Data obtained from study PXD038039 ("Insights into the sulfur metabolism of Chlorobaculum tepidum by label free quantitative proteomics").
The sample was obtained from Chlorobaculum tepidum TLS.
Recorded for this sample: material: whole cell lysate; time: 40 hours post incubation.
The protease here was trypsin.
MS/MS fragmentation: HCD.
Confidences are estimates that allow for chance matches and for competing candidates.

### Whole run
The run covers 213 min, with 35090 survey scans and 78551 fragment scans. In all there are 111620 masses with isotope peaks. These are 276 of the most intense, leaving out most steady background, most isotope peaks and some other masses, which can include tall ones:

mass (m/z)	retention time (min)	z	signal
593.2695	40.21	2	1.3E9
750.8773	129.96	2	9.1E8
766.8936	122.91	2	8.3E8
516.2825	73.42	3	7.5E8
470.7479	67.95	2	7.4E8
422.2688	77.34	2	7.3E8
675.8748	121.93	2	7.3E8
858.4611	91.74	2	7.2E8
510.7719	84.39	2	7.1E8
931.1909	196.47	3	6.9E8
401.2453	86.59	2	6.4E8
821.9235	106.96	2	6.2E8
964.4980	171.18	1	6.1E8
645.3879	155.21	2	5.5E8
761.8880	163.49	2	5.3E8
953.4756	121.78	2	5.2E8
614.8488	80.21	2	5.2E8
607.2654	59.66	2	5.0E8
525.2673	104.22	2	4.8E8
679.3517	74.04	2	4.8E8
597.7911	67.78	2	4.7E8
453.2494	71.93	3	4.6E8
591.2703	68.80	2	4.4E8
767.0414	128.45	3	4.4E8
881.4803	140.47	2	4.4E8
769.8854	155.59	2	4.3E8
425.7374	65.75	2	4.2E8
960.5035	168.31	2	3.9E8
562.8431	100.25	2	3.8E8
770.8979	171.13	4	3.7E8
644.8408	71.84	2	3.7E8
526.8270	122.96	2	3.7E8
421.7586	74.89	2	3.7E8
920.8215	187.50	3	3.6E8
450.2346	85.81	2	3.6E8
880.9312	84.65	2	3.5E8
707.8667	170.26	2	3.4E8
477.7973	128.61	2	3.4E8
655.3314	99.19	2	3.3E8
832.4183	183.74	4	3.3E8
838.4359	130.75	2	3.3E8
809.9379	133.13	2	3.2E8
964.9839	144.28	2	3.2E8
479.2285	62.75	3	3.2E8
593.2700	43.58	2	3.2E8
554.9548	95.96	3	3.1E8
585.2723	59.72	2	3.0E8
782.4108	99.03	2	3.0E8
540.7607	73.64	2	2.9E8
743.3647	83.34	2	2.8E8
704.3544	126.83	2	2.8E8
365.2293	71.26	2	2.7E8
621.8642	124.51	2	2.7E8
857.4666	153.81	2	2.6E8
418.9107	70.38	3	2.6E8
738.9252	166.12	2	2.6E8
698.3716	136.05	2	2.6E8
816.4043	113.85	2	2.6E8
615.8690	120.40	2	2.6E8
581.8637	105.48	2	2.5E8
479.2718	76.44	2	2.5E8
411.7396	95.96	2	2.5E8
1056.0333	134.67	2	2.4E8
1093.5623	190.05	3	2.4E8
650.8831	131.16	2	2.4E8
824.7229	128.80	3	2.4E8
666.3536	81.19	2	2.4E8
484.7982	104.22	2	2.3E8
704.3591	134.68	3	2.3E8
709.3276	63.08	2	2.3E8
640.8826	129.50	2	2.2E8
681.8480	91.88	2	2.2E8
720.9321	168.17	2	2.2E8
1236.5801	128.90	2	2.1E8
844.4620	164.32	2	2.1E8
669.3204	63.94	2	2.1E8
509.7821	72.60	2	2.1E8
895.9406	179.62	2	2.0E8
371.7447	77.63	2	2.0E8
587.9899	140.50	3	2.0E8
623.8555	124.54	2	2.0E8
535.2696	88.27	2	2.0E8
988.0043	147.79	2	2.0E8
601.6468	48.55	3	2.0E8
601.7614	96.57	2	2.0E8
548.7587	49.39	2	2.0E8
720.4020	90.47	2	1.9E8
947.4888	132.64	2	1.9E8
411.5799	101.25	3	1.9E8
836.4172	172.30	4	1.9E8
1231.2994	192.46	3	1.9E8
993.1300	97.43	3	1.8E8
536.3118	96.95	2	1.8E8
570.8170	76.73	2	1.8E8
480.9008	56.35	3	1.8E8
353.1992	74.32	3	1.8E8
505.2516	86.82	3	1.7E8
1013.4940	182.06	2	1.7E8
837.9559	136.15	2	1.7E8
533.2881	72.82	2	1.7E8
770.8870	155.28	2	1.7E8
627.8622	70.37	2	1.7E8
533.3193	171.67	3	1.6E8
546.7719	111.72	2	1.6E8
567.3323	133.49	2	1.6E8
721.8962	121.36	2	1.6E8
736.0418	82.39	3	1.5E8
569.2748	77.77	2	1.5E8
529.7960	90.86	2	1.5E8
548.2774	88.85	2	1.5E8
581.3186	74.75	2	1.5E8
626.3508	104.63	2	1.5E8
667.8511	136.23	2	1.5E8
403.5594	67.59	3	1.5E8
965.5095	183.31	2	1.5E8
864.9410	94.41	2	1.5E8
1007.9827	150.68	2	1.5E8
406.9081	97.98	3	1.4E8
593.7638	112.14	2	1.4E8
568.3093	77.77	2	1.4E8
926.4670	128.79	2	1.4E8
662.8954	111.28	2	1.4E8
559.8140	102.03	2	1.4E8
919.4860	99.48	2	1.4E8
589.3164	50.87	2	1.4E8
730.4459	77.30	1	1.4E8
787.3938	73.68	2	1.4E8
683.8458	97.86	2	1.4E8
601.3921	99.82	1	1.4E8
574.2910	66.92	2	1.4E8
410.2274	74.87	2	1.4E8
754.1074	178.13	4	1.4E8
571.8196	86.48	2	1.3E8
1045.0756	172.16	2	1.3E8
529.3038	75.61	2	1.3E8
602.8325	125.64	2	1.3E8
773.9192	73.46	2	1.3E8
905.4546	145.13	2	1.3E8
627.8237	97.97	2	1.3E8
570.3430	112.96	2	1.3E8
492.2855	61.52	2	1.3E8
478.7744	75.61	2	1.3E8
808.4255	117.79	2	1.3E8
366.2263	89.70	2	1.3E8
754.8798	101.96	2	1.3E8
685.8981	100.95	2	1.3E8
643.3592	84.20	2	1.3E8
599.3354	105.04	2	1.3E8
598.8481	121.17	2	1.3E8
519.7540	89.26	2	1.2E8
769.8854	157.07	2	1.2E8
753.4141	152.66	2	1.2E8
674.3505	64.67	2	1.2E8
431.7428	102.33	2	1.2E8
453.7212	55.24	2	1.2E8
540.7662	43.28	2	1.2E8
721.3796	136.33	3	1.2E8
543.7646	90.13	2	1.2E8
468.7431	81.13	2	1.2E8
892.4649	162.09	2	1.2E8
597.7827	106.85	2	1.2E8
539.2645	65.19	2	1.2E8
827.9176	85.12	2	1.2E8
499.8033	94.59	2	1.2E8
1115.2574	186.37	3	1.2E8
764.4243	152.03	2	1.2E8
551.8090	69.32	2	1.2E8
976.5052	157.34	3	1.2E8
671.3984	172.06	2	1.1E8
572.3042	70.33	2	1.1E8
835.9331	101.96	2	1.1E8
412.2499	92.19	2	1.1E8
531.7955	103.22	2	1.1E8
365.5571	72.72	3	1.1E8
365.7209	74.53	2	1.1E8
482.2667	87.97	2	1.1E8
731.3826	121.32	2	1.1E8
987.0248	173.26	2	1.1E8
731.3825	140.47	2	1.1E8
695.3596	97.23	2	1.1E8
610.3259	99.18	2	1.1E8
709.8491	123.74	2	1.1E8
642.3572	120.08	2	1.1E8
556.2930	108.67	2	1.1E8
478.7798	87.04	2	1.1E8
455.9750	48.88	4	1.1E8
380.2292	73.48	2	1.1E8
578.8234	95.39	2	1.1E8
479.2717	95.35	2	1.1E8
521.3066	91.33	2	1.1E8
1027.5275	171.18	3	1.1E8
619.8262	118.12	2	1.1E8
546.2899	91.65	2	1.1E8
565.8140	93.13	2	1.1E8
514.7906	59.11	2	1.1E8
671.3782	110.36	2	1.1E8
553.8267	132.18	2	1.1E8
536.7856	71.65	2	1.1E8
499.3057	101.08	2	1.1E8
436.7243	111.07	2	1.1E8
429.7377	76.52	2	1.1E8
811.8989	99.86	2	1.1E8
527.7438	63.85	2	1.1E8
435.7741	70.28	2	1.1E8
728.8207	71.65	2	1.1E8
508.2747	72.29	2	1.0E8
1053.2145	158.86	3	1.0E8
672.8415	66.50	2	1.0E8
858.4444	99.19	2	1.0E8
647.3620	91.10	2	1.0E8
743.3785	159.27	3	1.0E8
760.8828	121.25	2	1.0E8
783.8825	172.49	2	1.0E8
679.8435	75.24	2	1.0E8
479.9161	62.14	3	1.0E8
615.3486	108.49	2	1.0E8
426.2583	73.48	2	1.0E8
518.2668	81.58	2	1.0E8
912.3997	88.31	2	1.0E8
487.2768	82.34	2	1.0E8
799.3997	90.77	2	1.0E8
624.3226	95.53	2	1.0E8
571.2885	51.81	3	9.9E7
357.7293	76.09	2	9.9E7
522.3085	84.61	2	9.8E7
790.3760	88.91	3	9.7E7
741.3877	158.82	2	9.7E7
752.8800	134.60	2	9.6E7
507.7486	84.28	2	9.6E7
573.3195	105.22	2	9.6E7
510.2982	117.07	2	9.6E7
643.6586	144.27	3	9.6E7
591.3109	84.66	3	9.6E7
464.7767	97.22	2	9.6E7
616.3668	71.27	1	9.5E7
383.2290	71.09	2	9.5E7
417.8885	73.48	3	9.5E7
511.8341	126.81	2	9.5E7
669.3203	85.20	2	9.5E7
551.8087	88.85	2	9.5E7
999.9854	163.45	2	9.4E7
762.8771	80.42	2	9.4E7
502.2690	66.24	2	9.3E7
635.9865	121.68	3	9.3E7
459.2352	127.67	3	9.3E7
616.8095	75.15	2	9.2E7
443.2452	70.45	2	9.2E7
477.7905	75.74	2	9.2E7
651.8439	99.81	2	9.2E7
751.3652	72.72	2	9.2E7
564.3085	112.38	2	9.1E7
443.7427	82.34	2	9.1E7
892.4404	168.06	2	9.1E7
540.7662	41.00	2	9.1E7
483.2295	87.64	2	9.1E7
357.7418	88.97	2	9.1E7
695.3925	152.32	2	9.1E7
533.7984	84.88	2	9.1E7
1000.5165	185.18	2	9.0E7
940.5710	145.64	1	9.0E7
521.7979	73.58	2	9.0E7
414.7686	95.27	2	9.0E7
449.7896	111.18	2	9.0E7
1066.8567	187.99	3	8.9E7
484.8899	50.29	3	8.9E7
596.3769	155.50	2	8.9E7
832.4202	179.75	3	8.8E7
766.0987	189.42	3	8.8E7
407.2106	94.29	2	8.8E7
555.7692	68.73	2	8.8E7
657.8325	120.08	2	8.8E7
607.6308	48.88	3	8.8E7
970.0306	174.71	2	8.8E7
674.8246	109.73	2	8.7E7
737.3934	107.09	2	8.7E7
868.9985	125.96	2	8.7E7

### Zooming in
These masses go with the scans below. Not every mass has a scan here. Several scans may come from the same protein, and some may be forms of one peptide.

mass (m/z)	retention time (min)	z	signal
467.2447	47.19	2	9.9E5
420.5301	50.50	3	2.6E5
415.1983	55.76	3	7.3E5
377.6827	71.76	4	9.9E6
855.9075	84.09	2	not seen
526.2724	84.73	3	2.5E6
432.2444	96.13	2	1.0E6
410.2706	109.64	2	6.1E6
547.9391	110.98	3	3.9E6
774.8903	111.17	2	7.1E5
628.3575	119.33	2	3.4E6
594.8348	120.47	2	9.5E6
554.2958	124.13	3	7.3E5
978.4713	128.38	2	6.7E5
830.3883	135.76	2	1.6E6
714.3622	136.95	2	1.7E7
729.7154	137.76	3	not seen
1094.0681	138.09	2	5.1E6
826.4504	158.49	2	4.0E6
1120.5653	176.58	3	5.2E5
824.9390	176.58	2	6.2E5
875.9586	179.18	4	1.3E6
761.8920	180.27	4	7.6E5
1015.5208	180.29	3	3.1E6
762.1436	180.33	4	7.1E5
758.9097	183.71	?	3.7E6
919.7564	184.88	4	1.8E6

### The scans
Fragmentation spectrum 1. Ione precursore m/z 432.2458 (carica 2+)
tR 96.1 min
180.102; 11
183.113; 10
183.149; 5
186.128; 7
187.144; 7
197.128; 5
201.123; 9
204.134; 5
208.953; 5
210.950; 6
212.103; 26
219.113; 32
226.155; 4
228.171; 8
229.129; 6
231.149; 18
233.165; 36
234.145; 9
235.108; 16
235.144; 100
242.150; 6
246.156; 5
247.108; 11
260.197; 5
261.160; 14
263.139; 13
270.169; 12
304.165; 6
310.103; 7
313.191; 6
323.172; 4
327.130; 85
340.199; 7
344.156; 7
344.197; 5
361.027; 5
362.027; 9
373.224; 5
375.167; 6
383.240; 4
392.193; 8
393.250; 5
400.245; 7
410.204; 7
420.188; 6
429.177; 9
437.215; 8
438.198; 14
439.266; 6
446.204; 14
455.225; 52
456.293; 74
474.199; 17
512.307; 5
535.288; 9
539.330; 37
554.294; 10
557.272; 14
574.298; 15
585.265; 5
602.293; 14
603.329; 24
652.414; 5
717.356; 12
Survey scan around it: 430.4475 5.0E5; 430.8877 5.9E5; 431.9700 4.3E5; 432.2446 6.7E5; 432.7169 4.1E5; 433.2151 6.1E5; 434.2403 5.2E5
Labelled peaks: 246.16 = y2 +AR, 456.29 = y4 +PL, 603.33 = y5 +M[Oxidation], 261.16 = b2 +FL, 229.13 = y2-NH3, 439.27 = y4-NH3, 539.33 = y5-CH4SO, 652.41 = y6-CH4SO, 344.20 = b3-CH4SO, 233.17 = a2, 400.25 = prec-CH4SO++
Candidate: FLM[Oxidation]PLAR
ID confidence: 0.95
Source protein: 3-deoxy-8-phosphooctulonate synthase (kdsA, Q8KG80)

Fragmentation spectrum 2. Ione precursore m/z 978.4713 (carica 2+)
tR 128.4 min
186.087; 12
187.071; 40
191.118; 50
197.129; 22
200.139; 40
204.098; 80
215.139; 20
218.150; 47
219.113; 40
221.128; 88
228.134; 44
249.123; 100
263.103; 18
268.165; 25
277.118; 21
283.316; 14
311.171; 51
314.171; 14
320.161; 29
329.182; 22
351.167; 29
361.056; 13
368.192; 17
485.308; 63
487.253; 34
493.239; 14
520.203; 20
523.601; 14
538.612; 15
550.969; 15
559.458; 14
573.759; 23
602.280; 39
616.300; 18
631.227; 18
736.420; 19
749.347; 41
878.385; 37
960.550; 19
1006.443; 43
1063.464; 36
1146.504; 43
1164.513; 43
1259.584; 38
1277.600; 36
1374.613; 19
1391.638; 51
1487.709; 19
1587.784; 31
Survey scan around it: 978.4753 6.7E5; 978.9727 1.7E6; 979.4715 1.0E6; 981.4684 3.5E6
Labelled peaks: 204.10 = y2 +AN, 351.17 = y3 +F, 487.25 = b5, 602.28 = b6 +D, 749.35 = b7 +F, 878.39 = b8 +E, 1006.44 = b9 +Q, 1063.46 = b10 +G, 1164.51 = b11 +T, 1277.60 = b12 +L, 1391.64 = b13 +N, 186.09 = y2-H2O, 187.07 = y2-NH3, 1146.50 = b11-H2O, 573.76 = b11-H2O++, 1259.58 = b12-H2O, 1374.61 = b13-NH3, 1487.71 = b14-NH3, 1587.78 = b15-H2O, 191.12 = int. FA-CO, 197.13 = int. TL-H2O, 200.14 = int. LN-CO, 215.14 = int. TL, 219.11 = int. FA, 221.13 = int. TF-CO, 228.13 = int. LN, 249.12 = int. TF, 263.10 = int. DF, 277.12 = int. FE, 311.17 = int. TLN-H2O, 320.16 = int. TFA, 329.18 = int. TLN, 520.20 = int. DFEQ
Candidate: KTEGADFEQGTLNITFAN
ID confidence: 0.99
Source protein: arsenite-transporting ATPase (CT1939, Q8KB52)

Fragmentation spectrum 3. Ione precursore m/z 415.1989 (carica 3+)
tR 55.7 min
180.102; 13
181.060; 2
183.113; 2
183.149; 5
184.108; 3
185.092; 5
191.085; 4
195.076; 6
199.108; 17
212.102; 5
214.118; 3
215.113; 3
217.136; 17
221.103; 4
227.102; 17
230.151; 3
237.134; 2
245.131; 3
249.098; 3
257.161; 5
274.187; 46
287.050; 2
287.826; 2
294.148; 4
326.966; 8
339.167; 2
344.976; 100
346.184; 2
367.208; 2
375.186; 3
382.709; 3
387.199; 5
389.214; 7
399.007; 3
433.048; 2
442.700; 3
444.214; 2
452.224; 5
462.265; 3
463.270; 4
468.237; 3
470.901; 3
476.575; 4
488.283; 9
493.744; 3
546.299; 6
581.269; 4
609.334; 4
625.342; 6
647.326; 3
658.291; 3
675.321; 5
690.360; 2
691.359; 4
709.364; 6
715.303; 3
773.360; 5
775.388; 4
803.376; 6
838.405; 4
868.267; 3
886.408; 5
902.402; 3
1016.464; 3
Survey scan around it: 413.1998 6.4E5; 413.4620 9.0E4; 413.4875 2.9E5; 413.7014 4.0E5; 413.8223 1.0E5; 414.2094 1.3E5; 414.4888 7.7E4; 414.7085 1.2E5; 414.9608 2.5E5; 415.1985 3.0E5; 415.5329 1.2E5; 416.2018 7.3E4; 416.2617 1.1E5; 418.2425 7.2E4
Labelled peaks: 294.15 = y2 +M[Oxidation]K, 773.36 = y6, 902.40 = y7 +E, 245.13 = b2 +LM, 230.15 = y2-CH4SO, 367.21 = y3-CH4SO, 709.36 = y6-CH4SO, 838.41 = y7-CH4SO, 442.70 = y7-H2O++, 217.14 = a2
Candidate: LMPEVNEHM[Oxidation]K
ID confidence: 0.90
Source protein: arsenite-transporting ATPase (CT1939, Q8KB52)

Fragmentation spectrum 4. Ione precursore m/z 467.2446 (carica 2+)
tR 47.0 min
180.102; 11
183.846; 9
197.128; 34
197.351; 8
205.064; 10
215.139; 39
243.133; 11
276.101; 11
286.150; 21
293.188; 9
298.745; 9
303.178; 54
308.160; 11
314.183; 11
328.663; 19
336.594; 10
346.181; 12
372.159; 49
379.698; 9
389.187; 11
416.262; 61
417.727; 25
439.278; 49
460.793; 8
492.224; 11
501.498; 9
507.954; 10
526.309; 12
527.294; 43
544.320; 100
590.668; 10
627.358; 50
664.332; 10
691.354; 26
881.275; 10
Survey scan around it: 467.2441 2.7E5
Labelled peaks: 303.18 = y2 +QR, 416.26 = y3 +L, 544.32 = y4 +Q, 691.35 = y5 +M[Oxidation], 346.18 = y5++, 243.13 = b2 +EL, 286.15 = y2-NH3, 526.31 = y4-H2O, 527.29 = y4-NH3, 627.36 = y5-CH4SO, 314.18 = y5-CH4SO++, 372.16 = b3-H2O, 215.14 = a2, 276.10 = int. M[Oxidation]Q, 389.19 = int. LM[Oxidation]Q
Candidate: ELM[Oxidation]QLQR
ID confidence: 0.99
Source protein: 3-deoxy-8-phosphooctulonate synthase (kdsA, Q8KG80)

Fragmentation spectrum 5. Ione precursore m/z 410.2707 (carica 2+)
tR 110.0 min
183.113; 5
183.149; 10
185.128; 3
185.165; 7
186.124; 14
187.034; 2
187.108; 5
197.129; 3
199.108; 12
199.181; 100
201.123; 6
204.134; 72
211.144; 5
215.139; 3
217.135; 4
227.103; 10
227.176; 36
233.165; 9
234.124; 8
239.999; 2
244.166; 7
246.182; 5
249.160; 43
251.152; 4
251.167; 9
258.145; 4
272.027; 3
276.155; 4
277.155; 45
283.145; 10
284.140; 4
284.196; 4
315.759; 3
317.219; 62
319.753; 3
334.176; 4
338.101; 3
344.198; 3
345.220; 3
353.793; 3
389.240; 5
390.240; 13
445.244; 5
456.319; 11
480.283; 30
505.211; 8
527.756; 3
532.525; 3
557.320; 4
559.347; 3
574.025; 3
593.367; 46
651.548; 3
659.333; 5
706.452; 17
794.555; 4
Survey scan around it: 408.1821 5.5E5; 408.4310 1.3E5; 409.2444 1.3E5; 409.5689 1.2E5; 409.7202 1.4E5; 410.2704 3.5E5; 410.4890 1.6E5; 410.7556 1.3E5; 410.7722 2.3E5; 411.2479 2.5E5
Labelled peaks: 204.13 = y2 +GK, 317.22 = y3 +L, 480.28 = y4 +Y, 593.37 = y5 +L, 706.45 = y6 +I, 227.18 = b2 +II, 186.12 = y2-H2O, 187.11 = y2-NH3, 345.22 = y6-NH3++, 199.18 = a2, 249.16 = int. LY-CO, 277.16 = int. LY, 334.18 = int. YLG, 390.24 = int. ILY
Candidate: IILYLGK
ID confidence: 0.99
Source protein: arsenite-transporting ATPase (CT1939, Q8KB52)

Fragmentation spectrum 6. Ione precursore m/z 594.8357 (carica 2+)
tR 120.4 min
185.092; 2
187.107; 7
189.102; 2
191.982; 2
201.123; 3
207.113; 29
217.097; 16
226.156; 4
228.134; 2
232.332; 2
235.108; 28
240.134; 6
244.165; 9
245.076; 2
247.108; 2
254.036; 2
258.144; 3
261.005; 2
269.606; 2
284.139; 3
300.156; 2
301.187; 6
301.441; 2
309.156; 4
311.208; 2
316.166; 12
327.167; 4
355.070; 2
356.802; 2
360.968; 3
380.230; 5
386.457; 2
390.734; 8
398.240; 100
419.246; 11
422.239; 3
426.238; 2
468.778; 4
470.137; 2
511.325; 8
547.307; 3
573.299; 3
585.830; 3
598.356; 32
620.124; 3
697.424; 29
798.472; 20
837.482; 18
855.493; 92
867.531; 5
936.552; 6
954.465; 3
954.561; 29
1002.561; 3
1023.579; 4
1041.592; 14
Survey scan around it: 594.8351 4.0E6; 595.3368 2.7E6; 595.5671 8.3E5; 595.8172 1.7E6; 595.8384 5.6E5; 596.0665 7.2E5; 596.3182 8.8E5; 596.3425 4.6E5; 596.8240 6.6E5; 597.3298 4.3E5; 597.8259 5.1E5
Labelled peaks: 244.17 = y2 +PK, 301.19 = y3 +G, 398.24 = y4 +P, 511.33 = y5 +L, 598.36 = y6 +S, 697.42 = y7 +V, 798.47 = y8 +T, 855.49 = y9 +G, 954.56 = y10 +V, 1041.59 = y11 +S, 235.11 = b2 +FS, 226.16 = y2-H2O, 380.23 = y4-H2O, 390.73 = y8-H2O++, 837.48 = y9-H2O, 419.25 = y9-H2O++, 936.55 = y10-H2O, 468.78 = y10-H2O++, 1023.58 = y11-H2O, 217.10 = b2-H2O, 316.17 = b3-H2O, 573.30 = b6-H2O, 207.11 = a2, 585.83 = prec-H2O++, 187.11 = int. SV, 201.12 = int. TV, 240.13 = int. VGT-H2O, 258.14 = int. VGT
Candidate: FSVGTVSLPGPK
ID confidence: 0.99
Source protein: 3-deoxy-8-phosphooctulonate synthase (kdsA, Q8KG80)

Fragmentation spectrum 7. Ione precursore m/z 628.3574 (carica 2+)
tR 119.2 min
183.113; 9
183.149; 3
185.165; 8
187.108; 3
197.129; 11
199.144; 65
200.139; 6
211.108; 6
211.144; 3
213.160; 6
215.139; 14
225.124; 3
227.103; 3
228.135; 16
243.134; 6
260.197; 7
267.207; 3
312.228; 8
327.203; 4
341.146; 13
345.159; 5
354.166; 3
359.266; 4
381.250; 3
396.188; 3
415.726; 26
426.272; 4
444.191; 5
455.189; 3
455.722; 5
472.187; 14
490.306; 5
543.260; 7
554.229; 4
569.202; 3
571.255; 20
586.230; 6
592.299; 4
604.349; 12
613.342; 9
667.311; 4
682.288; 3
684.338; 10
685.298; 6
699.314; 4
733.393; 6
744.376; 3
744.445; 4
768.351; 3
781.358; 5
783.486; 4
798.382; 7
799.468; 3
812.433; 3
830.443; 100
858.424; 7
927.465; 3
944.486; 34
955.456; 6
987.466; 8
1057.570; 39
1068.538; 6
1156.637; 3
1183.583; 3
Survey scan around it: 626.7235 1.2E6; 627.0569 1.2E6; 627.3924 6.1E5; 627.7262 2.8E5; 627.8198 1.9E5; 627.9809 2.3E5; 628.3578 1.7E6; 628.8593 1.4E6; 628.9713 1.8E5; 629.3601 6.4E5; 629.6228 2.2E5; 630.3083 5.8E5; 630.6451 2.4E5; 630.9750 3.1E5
Labelled peaks: 260.20 = y2 +IK, 359.27 = y3 +V, 490.31 = y4 +M, 604.35 = y5 +N, 733.39 = y6 +E, 830.44 = y7 +P, 415.73 = y7++, 944.49 = y8 +N, 1057.57 = y9 +L, 1156.64 = y10 +V, 199.14 = b2 +VV, 312.23 = b3 +L, 426.27 = b4 +N, 812.43 = y7-H2O, 927.47 = y8-NH3, 185.17 = int. VL-CO, 200.14 = int. LN-CO, 213.16 = int. VL, 227.10 = int. PE, 228.14 = int. LN, 327.20 = int. VLN, 341.15 = int. NPE, 345.16 = int. NMV, 455.19 = int. NPEN, 472.19 = int. PENM, 571.26 = int. PENMV, 684.34 = int. PENMVI
Candidate: VVLNPENMVIK
ID confidence: 0.99
Source protein: arsenite-transporting ATPase (CT1939, Q8KB52)

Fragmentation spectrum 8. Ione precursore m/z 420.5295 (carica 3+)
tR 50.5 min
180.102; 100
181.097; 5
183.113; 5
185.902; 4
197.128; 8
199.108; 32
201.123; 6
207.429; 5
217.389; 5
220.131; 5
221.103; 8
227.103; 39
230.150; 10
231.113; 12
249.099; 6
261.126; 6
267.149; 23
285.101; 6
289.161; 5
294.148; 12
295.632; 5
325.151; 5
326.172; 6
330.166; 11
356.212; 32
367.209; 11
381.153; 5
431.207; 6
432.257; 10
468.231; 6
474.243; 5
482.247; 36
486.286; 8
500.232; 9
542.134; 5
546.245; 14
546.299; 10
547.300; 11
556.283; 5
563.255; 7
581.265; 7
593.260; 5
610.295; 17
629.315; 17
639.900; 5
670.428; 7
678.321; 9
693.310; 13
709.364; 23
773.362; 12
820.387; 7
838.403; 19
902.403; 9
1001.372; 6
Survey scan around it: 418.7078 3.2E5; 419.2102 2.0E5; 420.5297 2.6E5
Relative to scan 3, the neutral mass is about 15.99 Da heavier. Recurring here: that scan's y2, y6 and y7. Shifted by that mass: scan 3's b2 to 261.13.
Labelled peaks: 294.15 = y2 +M[Oxidation]K, 431.21 = y3 +H, 773.36 = y6 +VNE, 902.40 = y7 +E, 500.23 = y8++ +P, 261.13 = b2 +LM[Oxidation], 230.15 = y2-CH4SO, 367.21 = y3-CH4SO, 610.30 = y5-CH4SO, 709.36 = y6-CH4SO, 838.40 = y7-CH4SO, 468.23 = y8-CH4SO++, 197.13 = b2-CH4SO
Candidate: LM[Oxidation]PEVNEHM[Oxidation]K
ID confidence: 0.90
Source protein: arsenite-transporting ATPase (CT1939, Q8KB52)

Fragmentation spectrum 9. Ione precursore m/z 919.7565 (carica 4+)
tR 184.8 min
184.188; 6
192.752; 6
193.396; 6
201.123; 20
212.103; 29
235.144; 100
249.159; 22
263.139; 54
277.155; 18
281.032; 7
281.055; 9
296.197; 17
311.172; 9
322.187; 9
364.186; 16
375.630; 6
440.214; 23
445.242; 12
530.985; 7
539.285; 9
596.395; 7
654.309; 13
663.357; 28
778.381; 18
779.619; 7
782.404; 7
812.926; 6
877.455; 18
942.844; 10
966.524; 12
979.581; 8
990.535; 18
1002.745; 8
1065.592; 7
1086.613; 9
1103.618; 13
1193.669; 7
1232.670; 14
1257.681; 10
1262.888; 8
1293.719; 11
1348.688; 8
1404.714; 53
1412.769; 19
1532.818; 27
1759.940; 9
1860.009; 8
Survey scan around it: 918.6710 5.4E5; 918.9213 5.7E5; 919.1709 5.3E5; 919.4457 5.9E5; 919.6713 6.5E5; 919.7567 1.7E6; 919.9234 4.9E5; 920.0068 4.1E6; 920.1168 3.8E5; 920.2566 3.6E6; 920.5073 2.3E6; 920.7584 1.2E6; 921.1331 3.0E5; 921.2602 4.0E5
Labelled peaks: 322.19 = y2 +FR, 663.36 = y5 +INN, 778.38 = y6 +D, 877.46 = y7 +V, 990.54 = y8 +L, 1103.62 = y9 +L, 1232.67 = y10 +E, 1404.71 = y12 +GD, 1532.82 = y13 +K, 1759.94 = y15 +NI, 1257.68 = y22++, 1412.77 = y25++ +PNV, 263.14 = b2 +YV, 445.24 = b4-H2O, 235.14 = a2, 201.12 = int. LS, 212.10 = int. PN, 249.16 = int. LY-CO, 277.16 = int. LY, 311.17 = int. PNV, 364.19 = int. SLY, 440.21 = int. PNVE, 539.29 = int. PNVEV, 654.31 = int. PNVEVD
Candidate: YVLSLYLPNVEVDKLAVNIKGDELLVDINNFR
ID confidence: 0.90
Source protein: arsenite-transporting ATPase (CT1939, Q8KB52)

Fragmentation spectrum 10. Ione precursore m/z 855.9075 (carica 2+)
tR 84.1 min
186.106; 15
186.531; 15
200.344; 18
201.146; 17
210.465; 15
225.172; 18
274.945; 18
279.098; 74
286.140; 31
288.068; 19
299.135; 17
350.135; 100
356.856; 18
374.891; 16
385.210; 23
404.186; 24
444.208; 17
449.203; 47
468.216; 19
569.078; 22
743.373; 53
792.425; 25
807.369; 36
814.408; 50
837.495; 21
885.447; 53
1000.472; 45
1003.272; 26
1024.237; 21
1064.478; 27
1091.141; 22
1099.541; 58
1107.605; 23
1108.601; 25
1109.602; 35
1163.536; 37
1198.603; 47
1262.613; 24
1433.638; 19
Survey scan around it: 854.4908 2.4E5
Labelled peaks: 807.37 = y7, 1064.48 = y10 +DAA, 1163.54 = y11 +V, 1262.61 = y12 +V, 279.10 = b2 +YD, 350.14 = b3 +A, 449.20 = b4 +V, 743.37 = y7-CH4SO, 814.41 = y8-CH4SO, 885.45 = y9-CH4SO, 1000.47 = y10-CH4SO, 1099.54 = y11-CH4SO, 1198.60 = y12-CH4SO, 286.14 = int. DAV, 385.21 = int. DAVV
Candidate: YDAVVVDAAPTGETM[Oxidation]R
ID confidence: 0.90
Source protein: arsenite-transporting ATPase (CT1939, Q8KB52)

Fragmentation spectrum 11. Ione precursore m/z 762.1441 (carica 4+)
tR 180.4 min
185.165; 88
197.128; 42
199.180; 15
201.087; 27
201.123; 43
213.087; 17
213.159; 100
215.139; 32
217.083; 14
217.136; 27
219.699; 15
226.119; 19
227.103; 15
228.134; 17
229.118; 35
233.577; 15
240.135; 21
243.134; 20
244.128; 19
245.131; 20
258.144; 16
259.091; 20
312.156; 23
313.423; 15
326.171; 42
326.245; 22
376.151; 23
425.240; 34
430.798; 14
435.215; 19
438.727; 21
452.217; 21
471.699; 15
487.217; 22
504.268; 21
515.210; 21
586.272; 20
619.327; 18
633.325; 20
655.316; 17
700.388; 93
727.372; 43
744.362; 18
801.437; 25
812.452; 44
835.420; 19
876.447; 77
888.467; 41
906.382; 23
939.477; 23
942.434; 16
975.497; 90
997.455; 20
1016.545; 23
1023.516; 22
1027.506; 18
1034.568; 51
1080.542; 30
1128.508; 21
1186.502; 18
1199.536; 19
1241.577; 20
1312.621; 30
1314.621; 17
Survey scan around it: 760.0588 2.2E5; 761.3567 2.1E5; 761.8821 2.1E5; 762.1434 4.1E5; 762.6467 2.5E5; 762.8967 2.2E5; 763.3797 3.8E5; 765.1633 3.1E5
Labelled peaks: 504.27 = y4, 700.39 = y6 +PV, 801.44 = y7 +T, 888.47 = y8 +S, 975.50 = y9 +S, 213.16 = b2 +VL, 326.25 = b3 +I, 727.37 = b14++, 258.14 = y2-H2O, 185.17 = a2, 326.17 = int. PVE, 425.24 = int. PVEV
Candidate: VLIMSTDVAHSLADAFGVELSSTPVEVEK via the M+1 peak
ID confidence: 0.90
Source protein: arsenite-transporting ATPase (CT1939, Q8KB52)

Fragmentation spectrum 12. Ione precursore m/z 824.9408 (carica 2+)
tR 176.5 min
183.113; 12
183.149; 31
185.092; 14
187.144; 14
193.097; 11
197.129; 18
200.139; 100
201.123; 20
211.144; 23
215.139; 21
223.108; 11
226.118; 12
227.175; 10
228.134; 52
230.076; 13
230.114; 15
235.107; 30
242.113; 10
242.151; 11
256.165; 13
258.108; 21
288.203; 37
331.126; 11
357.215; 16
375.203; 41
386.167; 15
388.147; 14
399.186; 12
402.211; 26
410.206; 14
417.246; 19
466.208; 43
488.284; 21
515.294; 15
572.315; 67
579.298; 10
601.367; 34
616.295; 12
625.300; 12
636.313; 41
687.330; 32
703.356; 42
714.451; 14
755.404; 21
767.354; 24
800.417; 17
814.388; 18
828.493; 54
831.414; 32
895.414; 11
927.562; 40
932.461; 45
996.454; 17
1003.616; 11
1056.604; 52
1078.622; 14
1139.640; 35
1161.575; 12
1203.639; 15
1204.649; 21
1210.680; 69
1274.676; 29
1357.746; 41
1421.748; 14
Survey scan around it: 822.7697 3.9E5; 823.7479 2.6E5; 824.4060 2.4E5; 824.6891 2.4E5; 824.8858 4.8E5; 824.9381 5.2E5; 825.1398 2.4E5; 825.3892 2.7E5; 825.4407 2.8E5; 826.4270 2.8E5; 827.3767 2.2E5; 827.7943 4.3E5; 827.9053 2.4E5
Labelled peaks: 288.20 = y2 +IR, 417.25 = y3 +E, 488.28 = y4 +A, 601.37 = y5 +L, 714.45 = y6 +I, 828.49 = y7 +N, 927.56 = y8 +V, 1056.60 = y9 +E, 1203.64 = y10 +M[Oxidation], 1274.68 = y11 +A, 1421.75 = y12 +F, 228.13 = b2 +NL, 375.20 = b3 +F, 1139.64 = y10-CH4SO, 1210.68 = y11-CH4SO, 1357.75 = y12-CH4SO, 200.14 = a2, 1204.65 = y10 iso1
Candidate: NLFAM[Oxidation]EVNILAEIR
ID confidence: 0.99
Source protein: arsenite-transporting ATPase (CT1939, Q8KB52)

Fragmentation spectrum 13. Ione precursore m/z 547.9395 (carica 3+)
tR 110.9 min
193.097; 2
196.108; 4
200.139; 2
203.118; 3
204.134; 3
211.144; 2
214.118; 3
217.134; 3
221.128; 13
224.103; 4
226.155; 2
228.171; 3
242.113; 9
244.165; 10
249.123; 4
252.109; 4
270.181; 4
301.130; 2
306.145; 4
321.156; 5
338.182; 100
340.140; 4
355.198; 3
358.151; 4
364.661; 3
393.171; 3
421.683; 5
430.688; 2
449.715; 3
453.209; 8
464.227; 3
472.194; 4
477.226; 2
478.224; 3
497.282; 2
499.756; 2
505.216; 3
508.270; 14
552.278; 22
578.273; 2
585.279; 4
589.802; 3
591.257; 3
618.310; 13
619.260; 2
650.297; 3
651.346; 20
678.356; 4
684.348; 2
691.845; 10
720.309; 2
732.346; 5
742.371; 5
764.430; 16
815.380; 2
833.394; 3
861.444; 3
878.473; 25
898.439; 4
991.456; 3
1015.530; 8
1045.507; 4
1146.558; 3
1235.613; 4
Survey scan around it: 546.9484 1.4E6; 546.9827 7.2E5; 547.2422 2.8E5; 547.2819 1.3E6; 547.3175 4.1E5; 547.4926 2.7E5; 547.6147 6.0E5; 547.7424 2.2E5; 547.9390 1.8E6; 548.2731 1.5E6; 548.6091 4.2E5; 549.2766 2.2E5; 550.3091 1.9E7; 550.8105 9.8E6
Labelled peaks: 338.18 = y2 +YR, 453.21 = y3 +D, 552.28 = y4 +V, 651.35 = y5 +V, 764.43 = y6 +L, 878.47 = y7 +N, 1015.53 = y8 +H, 508.27 = y8++, 589.80 = y9++ +Y, 1235.61 = y10 +G, 618.31 = y10++, 691.85 = y11++ +F, 742.37 = y12++ +T, 991.46 = b9, 321.16 = y2-NH3, 861.44 = y7-NH3, 499.76 = y8-NH3++, 242.11 = b3-H2O, 430.69 = b8-H2O++, 221.13 = int. TF-CO, 249.12 = int. TF, 252.11 = int. HN, 301.13 = int. YH, 306.15 = int. TFG, 358.15 = int. GYH, 472.19 = int. GYHN, 505.22 = int. FGYH
Candidate: GTTFGYHNLVVDYR
ID confidence: 0.99
Source protein: 3-deoxy-8-phosphooctulonate synthase (kdsA, Q8KG80)

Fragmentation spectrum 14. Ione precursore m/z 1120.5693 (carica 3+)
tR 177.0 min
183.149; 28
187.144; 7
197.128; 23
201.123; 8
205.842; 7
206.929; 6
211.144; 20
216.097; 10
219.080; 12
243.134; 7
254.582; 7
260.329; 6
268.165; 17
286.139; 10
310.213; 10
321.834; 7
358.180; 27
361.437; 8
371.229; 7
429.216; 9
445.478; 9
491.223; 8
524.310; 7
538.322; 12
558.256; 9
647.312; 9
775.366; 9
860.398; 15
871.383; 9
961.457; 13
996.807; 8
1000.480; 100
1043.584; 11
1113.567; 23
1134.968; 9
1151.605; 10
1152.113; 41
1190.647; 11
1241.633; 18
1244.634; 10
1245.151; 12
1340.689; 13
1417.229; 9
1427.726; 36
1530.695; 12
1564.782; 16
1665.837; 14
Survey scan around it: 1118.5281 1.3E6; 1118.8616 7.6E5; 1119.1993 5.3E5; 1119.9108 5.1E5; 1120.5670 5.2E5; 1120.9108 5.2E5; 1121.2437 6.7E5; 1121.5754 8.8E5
Labelled peaks: 491.22 = y5, 647.31 = y7 +GV, 775.37 = y9 +GA, 1000.48 = y12 +PGA, 1113.57 = y13 +L, 1241.63 = y14 +Q, 1340.69 = y15 +V, 1427.73 = y16 +S, 1564.78 = y17 +H, 1665.84 = y18 +T, 1151.61 = y24++, 1244.63 = y25++ +W, 268.17 = b3 +GLP, 183.15 = int. LP-CO, 197.13 = int. PV, 201.12 = int. VT, 211.14 = int. LP, 219.08 = int. M[Oxidation]A, 310.21 = int. PVI, 358.18 = int. PIM[Oxidation], 429.22 = int. PIM[Oxidation]A, 538.32 = int. PVILD, 558.26 = int. PIM[Oxidation]AE
Candidate: GLPIM[Oxidation]AESGWPVILDVTHSVQLPGAGAGVSGGDR
ID confidence: 0.90
Source protein: 3-deoxy-8-phosphooctulonate synthase (kdsA, Q8KG80)

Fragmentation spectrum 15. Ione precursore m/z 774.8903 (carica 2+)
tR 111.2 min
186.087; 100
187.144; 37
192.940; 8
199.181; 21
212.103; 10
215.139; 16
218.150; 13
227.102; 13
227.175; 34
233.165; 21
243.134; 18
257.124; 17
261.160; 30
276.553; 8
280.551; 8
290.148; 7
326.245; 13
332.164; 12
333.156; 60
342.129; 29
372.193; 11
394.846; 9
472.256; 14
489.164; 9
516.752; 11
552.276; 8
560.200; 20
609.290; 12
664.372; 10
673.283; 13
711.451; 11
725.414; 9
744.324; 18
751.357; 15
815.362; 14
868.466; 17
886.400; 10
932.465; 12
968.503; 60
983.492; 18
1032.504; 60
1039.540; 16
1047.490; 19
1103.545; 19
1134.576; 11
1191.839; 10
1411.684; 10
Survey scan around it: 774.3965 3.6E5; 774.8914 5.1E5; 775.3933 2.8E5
Labelled peaks: 218.15 = y2 +AK, 1032.50 = y10, 516.75 = y10++, 1103.55 = y11 +A, 552.28 = y11++, 186.09 = b2 +GQ, 333.16 = b3 +F, 968.50 = y10-CH4SO, 1039.54 = y11-CH4SO, 332.16 = int. M[Oxidation]AL, 342.13 = int. PED, 489.16 = int. PEDM[Oxidation], 560.20 = int. PEDM[Oxidation]A, 673.28 = int. PEDM[Oxidation]AL
Candidate: GQFLAPEDM[Oxidation]ALAAAK
ID confidence: 0.90
Source protein: 3-deoxy-8-phosphooctulonate synthase (kdsA, Q8KG80)

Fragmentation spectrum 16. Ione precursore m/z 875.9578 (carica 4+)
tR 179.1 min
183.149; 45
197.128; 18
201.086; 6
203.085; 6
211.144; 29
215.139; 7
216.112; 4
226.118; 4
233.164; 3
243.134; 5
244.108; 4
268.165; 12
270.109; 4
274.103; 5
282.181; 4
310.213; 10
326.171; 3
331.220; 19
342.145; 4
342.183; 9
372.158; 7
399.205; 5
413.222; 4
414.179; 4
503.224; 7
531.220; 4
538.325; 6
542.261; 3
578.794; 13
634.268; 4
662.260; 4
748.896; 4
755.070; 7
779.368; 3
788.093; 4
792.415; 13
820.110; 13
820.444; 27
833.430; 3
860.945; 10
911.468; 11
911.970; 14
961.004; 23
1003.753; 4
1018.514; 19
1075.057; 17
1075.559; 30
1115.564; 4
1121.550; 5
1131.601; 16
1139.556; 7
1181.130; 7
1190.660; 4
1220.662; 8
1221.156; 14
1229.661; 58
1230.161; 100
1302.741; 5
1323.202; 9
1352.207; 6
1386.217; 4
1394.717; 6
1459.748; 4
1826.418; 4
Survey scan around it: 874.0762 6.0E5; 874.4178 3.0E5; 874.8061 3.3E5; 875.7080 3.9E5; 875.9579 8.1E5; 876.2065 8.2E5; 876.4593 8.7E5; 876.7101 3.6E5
Labelled peaks: 331.22 = y2 +RR, 578.79 = y13++, 748.90 = y16++ +VQL, 792.42 = y17++ +S, 860.95 = y18++ +H, 911.47 = y19++ +T, 961.00 = y20++ +V, 1018.51 = y21++ +D, 1075.06 = y22++ +L, 1131.60 = y23++ +I, 1181.13 = y24++ +V, 1229.66 = y25++ +P, 820.11 = y25+++, 1394.72 = y28++ +SGW, 268.17 = b3 +GLP, 1139.56 = b11, 1221.16 = b23++, 243.13 = y4-H2O++, 1220.66 = y25-H2O++, 1386.22 = y28-NH3++, 1121.55 = b11-H2O, 226.12 = int. PGA, 274.10 = int. ESG, 310.21 = int. PVI, 342.18 = int. PIM, 413.22 = int. PIMA, 538.33 = int. PVILD, 542.26 = int. PIMAE, 820.44 = y25+++ iso1, 911.97 = y19++ iso1, 1075.56 = y22++ iso1, 1230.16 = y25++ iso1
Candidate: GLPIMAESGWPVILDVTHSVQLPGAGAGVSGGDRR via the M+1 peak
ID confidence: 0.90
Source protein: 3-deoxy-8-phosphooctulonate synthase (kdsA, Q8KG80)

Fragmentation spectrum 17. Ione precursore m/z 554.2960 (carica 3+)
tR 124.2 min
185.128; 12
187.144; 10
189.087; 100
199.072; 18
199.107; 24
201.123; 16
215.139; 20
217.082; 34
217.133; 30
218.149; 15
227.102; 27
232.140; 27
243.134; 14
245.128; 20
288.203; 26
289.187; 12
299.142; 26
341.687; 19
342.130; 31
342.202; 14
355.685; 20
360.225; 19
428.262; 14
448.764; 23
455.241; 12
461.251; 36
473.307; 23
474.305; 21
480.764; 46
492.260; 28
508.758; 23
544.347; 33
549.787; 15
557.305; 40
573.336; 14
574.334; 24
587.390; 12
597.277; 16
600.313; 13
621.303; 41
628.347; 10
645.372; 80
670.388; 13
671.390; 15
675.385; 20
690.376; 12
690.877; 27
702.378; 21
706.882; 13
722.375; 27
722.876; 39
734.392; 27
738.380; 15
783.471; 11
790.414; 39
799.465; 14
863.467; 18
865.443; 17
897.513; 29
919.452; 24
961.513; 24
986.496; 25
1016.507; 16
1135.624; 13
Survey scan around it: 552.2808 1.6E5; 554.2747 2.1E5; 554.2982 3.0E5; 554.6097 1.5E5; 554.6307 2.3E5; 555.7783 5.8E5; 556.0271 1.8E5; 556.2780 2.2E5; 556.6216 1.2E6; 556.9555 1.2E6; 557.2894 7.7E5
Labelled peaks: 218.15 = y2 +AK, 289.19 = y3 +A, 360.23 = y4 +A, 473.31 = y5 +L, 544.35 = y6 +A, 675.39 = y7 +M, 790.41 = y8 +D, 919.45 = y9 +E, 1016.51 = y10 +P, 508.76 = y10++, 738.38 = y14++, 461.25 = b4, 574.33 = b5 +L, 645.37 = b6 +A, 986.50 = b9 +PED, 722.38 = b14++, 201.12 = y2-NH3, 557.31 = b5-NH3, 628.35 = b6-NH3, 342.13 = int. PED, 722.88 = b14++ iso1
Candidate: KGQFLAPEDMALAAAK
ID confidence: 0.99
Source protein: 3-deoxy-8-phosphooctulonate synthase (kdsA, Q8KG80)
Further peaks fit a co-eluting peptide: SEPFTHNLLELM[Oxidation]GR, 3+, precursor 553.94. Ions: 217.08 = b2, 232.14 = y2, 492.26 = y4, 621.30 = y5, 734.39 = y6, 961.51 = y8

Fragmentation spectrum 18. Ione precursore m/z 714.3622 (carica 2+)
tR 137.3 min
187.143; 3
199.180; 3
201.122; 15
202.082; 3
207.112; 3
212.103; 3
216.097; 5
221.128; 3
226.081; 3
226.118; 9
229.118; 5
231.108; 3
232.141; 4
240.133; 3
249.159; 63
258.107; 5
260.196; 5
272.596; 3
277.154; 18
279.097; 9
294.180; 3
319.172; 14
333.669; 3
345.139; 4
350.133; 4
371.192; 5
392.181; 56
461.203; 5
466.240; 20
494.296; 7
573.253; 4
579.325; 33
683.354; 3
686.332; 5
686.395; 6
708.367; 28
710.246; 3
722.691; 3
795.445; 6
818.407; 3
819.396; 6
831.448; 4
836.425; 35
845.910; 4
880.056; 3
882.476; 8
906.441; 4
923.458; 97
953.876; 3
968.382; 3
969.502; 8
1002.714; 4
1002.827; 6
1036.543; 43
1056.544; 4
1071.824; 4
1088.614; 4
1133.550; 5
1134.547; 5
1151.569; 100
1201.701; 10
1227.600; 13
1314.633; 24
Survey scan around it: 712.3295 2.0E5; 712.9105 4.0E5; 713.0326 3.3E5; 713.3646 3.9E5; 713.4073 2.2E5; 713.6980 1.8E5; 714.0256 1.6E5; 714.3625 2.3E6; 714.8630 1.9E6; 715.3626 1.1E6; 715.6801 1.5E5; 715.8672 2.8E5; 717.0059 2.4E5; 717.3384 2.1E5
Labelled peaks: 232.14 = y2 +GR, 319.17 = y3 +S, 466.24 = y4 +F, 579.33 = y5 +L, 708.37 = y6 +E, 836.43 = y7 +Q, 923.46 = y8 +S, 1036.54 = y9 +L, 1151.57 = y10 +D, 1314.63 = y11 +Y, 277.15 = b2 +LY, 392.18 = b3 +D, 818.41 = y7-H2O, 819.40 = y7-NH3, 1133.55 = y10-H2O, 1134.55 = y10-NH3, 249.16 = a2, 216.10 = int. SQ, 229.12 = int. DL, 258.11 = int. QE, 279.10 = int. YD, 345.14 = int. SQE, 371.19 = int. QEL
Candidate: LYDLSQELFSGR
ID confidence: 0.99
Source protein: arsenite-transporting ATPase (CT1939, Q8KB52)
Further peaks fit a co-eluting peptide: LSGGGSSSGLMSFLK, 2+, precursor 714.36. Ions: 201.12 = b2, 260.20 = y2, 494.30 = y4, 795.45 = y7, 882.48 = y8, 969.50 = y9, 1056.54 = y10, 1227.60 = y13

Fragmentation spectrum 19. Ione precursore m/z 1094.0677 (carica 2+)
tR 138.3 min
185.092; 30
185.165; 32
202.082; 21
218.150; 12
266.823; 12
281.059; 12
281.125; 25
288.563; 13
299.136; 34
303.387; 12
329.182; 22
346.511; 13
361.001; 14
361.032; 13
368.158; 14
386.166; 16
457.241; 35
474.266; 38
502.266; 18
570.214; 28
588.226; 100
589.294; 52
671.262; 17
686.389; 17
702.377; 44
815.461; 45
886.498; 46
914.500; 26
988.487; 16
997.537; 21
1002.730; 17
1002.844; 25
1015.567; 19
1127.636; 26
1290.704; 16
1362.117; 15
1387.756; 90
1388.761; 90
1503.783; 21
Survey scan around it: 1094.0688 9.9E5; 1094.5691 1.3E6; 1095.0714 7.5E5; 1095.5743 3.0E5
Labelled peaks: 218.15 = y2 +AK, 474.27 = y4 +QQ, 589.29 = y5 +D, 702.38 = y6 +I, 815.46 = y7 +L, 886.50 = y8 +A, 1127.64 = y10 +LQ, 1290.70 = y11 +Y, 1387.76 = y12 +P, 329.18 = y3-NH3, 457.24 = y4-NH3, 997.54 = y9-NH3, 185.17 = a2, 185.09 = int. PS, 202.08 = int. SN, 281.13 = int. PSN-H2O, 299.14 = int. PSN, 386.17 = int. PSNS, 502.27 = int. PYLQ, 588.23 = int. PSNSSD, 686.39 = int. PYLQAL, 1388.76 = y12 iso1
Candidate: VLPSNSSDPYLQALIDQQAK
ID confidence: 0.90
Source protein: arsenite-transporting ATPase (CT1939, Q8KB52)

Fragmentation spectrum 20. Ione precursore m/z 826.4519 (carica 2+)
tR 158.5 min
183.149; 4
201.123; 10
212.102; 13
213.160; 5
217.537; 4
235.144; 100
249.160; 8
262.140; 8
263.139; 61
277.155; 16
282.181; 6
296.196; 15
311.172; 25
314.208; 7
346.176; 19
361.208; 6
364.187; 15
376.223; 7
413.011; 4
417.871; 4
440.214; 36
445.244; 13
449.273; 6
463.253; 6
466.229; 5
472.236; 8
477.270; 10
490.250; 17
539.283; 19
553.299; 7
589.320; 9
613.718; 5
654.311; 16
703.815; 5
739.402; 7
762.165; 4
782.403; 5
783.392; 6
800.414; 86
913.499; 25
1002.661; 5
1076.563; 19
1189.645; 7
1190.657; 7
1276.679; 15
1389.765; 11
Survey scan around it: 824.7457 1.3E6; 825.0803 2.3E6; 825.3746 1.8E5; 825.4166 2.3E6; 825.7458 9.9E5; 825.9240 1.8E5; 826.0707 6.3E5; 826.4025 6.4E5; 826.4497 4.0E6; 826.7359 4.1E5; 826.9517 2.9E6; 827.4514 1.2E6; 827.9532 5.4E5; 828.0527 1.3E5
Labelled peaks: 262.14 = y2 +DK, 361.21 = y3 +V, 490.25 = y4 +E, 589.32 = y5 +V, 800.41 = y7 +PN, 913.50 = y8 +L, 1076.56 = y9 +Y, 1189.65 = y10 +L, 1276.68 = y11 +S, 1389.77 = y12 +L, 263.14 = b2 +YV, 376.22 = b3 +L, 463.25 = b4 +S, 739.40 = b6 +LY, 472.24 = y4-H2O, 782.40 = y7-H2O, 783.39 = y7-NH3, 445.24 = b4-H2O, 235.14 = a2, 201.12 = int. LS, 212.10 = int. PN, 213.16 = int. VL, 249.16 = int. LY-CO, 277.16 = int. LY, 296.20 = int. LSL-H2O, 311.17 = int. PNV, 314.21 = int. LSL, 346.18 = int. SLY-H2O, 364.19 = int. SLY, 440.21 = int. PNVE, 477.27 = int. LSLY, 539.28 = int. PNVEV, 654.31 = int. PNVEVD, 1190.66 = y10 iso1
Candidate: YVLSLYLPNVEVDK
ID confidence: 0.99
Source protein: arsenite-transporting ATPase (CT1939, Q8KB52)

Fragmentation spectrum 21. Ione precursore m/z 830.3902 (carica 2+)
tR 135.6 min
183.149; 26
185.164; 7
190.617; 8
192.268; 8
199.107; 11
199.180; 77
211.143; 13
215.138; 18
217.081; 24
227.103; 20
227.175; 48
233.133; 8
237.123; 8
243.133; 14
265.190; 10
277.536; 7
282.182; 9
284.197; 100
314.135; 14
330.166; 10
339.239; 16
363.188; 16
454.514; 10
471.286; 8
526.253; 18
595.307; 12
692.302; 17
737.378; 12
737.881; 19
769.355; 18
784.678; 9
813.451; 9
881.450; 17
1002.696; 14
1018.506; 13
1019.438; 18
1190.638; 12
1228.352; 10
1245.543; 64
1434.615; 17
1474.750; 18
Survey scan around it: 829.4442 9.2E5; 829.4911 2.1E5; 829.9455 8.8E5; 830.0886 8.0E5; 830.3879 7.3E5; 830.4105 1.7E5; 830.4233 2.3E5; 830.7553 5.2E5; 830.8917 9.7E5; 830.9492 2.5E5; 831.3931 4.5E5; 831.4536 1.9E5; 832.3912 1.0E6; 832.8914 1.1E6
Labelled peaks: 363.19 = y3 +SEK, 526.25 = y4 +Y, 769.36 = y6 +GW, 1019.44 = y8 +SY, 1245.54 = y10 +PE, 227.18 = b2 +LL, 284.20 = b3 +G, 199.18 = a2, 199.11 = int. PE-CO, 217.08 = int. ES, 227.10 = int. PE, 314.14 = int. PES
Candidate: LLGMPESYGWYSEK
ID confidence: 0.99
Source protein: arsenite-transporting ATPase (CT1939, Q8KB52)

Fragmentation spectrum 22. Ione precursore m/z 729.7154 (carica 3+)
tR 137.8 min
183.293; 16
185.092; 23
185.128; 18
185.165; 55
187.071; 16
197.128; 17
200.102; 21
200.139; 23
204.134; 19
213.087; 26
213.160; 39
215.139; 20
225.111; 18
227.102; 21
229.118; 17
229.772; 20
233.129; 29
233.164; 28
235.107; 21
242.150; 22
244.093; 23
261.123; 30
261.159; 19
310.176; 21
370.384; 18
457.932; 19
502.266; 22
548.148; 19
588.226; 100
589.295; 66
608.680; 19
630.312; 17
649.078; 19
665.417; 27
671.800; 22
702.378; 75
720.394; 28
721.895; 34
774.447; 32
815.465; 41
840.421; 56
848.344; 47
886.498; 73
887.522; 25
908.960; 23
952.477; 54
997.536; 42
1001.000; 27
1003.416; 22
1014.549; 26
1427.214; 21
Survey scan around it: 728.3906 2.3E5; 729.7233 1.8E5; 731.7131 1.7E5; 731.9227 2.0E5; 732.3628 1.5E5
The same neutral mass as scan 19, in a different charge state. Recurring here: that scan's y5, y6, y7 and y8.
Labelled peaks: 589.30 = y5, 702.38 = y6 +I, 815.47 = y7 +L, 886.50 = y8 +A, 1014.55 = y9 +Q, 213.16 = b2 +VL, 200.14 = y2-H2O, 997.54 = y9-NH3, 185.17 = a2, 502.27 = int. PYLQ, 588.23 = int. PSNSSD
Candidate: VLPSNSSDPYLQALIDQQAK
ID confidence: 0.90
Source protein: arsenite-transporting ATPase (CT1939, Q8KB52)

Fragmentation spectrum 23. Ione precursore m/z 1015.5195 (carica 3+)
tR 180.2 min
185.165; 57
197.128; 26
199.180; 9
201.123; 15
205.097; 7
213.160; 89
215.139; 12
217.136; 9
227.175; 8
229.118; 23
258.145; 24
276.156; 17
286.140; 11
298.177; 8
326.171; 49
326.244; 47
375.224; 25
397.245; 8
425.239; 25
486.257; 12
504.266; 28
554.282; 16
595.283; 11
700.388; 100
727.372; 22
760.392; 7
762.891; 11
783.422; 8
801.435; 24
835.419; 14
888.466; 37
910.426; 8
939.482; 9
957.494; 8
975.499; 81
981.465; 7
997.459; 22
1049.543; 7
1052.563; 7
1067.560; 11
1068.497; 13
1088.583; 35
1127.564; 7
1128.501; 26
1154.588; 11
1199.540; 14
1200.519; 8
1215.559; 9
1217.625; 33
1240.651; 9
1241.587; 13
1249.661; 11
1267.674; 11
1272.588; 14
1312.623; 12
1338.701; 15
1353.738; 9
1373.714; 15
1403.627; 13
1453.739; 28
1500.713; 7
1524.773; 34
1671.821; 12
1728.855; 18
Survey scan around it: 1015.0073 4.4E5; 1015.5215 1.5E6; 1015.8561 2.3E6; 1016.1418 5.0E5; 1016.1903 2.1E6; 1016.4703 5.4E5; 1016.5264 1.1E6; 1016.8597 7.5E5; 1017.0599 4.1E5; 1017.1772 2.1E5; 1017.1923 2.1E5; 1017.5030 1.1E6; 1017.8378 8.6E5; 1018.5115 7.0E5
Labelled peaks: 276.16 = y2 +EK, 375.22 = y3 +V, 504.27 = y4 +E, 700.39 = y6 +PV, 801.44 = y7 +T, 888.47 = y8 +S, 975.50 = y9 +S, 1088.58 = y10 +L, 1217.63 = y11 +E, 1373.71 = y13 +GV, 213.16 = b2 +VL, 326.24 = b3 +I, 760.39 = b7, 1067.56 = b10 +VAH, 1154.59 = b11 +S, 1267.67 = b12 +L, 1338.70 = b13 +A, 1453.74 = b14 +D, 727.37 = b14++, 1524.77 = b15 +A, 762.89 = b15++, 1728.86 = b17 +FG, 258.15 = y2-H2O, 486.26 = y4-H2O, 783.42 = y7-H2O, 957.49 = y9-H2O, 1049.54 = b10-H2O, 1249.66 = b12-H2O, 185.17 = a2, 197.13 = int. PV, 199.18 = int. LI-CO, 201.12 = int. SL, 205.10 = int. FG, 227.18 = int. LI, 229.12 = int. VE, 286.14 = int. DVA, 298.18 = int. TPV, 326.17 = int. PVE, 425.24 = int. PVEV, 554.28 = int. PVEVE
Candidate: VLIMSTDVAHSLADAFGVELSSTPVEVEK
ID confidence: 0.99
Source protein: arsenite-transporting ATPase (CT1939, Q8KB52)

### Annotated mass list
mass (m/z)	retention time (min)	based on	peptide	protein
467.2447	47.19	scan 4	ELM[Oxidation]QLQR	kdsA
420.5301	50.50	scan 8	LM[Oxidation]PEVNEHM[Oxidation]K	arsenite-transporting ATPase (Q8KB52)
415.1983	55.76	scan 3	LMPEVNEHM[Oxidation]K	arsenite-transporting ATPase (Q8KB52)
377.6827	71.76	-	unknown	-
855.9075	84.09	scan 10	YDAVVVDAAPTGETM[Oxidation]R	arsenite-transporting ATPase (Q8KB52)
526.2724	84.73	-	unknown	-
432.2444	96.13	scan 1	FLM[Oxidation]PLAR	kdsA
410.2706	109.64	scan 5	IILYLGK	arsenite-transporting ATPase (Q8KB52)
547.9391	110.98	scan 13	GTTFGYHNLVVDYR	kdsA
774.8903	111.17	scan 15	GQFLAPEDM[Oxidation]ALAAAK	kdsA
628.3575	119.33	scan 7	VVLNPENMVIK	arsenite-transporting ATPase (Q8KB52)
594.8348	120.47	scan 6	FSVGTVSLPGPK	kdsA
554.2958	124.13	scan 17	KGQFLAPEDMALAAAK	kdsA
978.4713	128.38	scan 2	KTEGADFEQGTLNITFAN	arsenite-transporting ATPase (Q8KB52)
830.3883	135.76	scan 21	LLGMPESYGWYSEK	arsenite-transporting ATPase (Q8KB52)
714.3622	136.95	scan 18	LYDLSQELFSGR	arsenite-transporting ATPase (Q8KB52)
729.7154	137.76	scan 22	VLPSNSSDPYLQALIDQQAK	arsenite-transporting ATPase (Q8KB52)
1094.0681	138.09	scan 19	VLPSNSSDPYLQALIDQQAK	arsenite-transporting ATPase (Q8KB52)
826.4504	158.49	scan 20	YVLSLYLPNVEVDK	arsenite-transporting ATPase (Q8KB52)
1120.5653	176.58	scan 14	GLPIM[Oxidation]AESGWPVILDVTHSVQLPGAGAGVSGGDR	kdsA
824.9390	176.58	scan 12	NLFAM[Oxidation]EVNILAEIR	arsenite-transporting ATPase (Q8KB52)
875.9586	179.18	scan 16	GLPIMAESGWPVILDVTHSVQLPGAGAGVSGGDRR via the M+1 peak	kdsA
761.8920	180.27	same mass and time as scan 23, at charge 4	VLIMSTDVAHSLADAFGVELSSTPVEVEK	arsenite-transporting ATPase (Q8KB52)
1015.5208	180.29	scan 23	VLIMSTDVAHSLADAFGVELSSTPVEVEK	arsenite-transporting ATPase (Q8KB52)
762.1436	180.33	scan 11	VLIMSTDVAHSLADAFGVELSSTPVEVEK via the M+1 peak	arsenite-transporting ATPase (Q8KB52)
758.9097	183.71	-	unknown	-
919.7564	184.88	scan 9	YVLSLYLPNVEVDKLAVNIKGDELLVDINNFR	arsenite-transporting ATPase (Q8KB52)

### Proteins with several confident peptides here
- Scans 1, 4, 6, 13, 14, 15, 16 and 17: 8 peptides of 3-deoxy-8-phosphooctulonate synthase (kdsA, Q8KG80). These scans cover residues 4-15, 137-152, 167-222 and 262-268 of its 280 residues.
- Scans 2, 3, 5, 7, 8, 9, 10, 11, 12, 18, 19, 20, 21, 22 and 23: 12 peptides of arsenite-transporting ATPase (CT1939, Q8KB52). These scans cover residues 3-9, 32-74, 125-154, 182-191, 207-217, 241-260, 290-301, 323-354 and 367-384 of its 384 residues.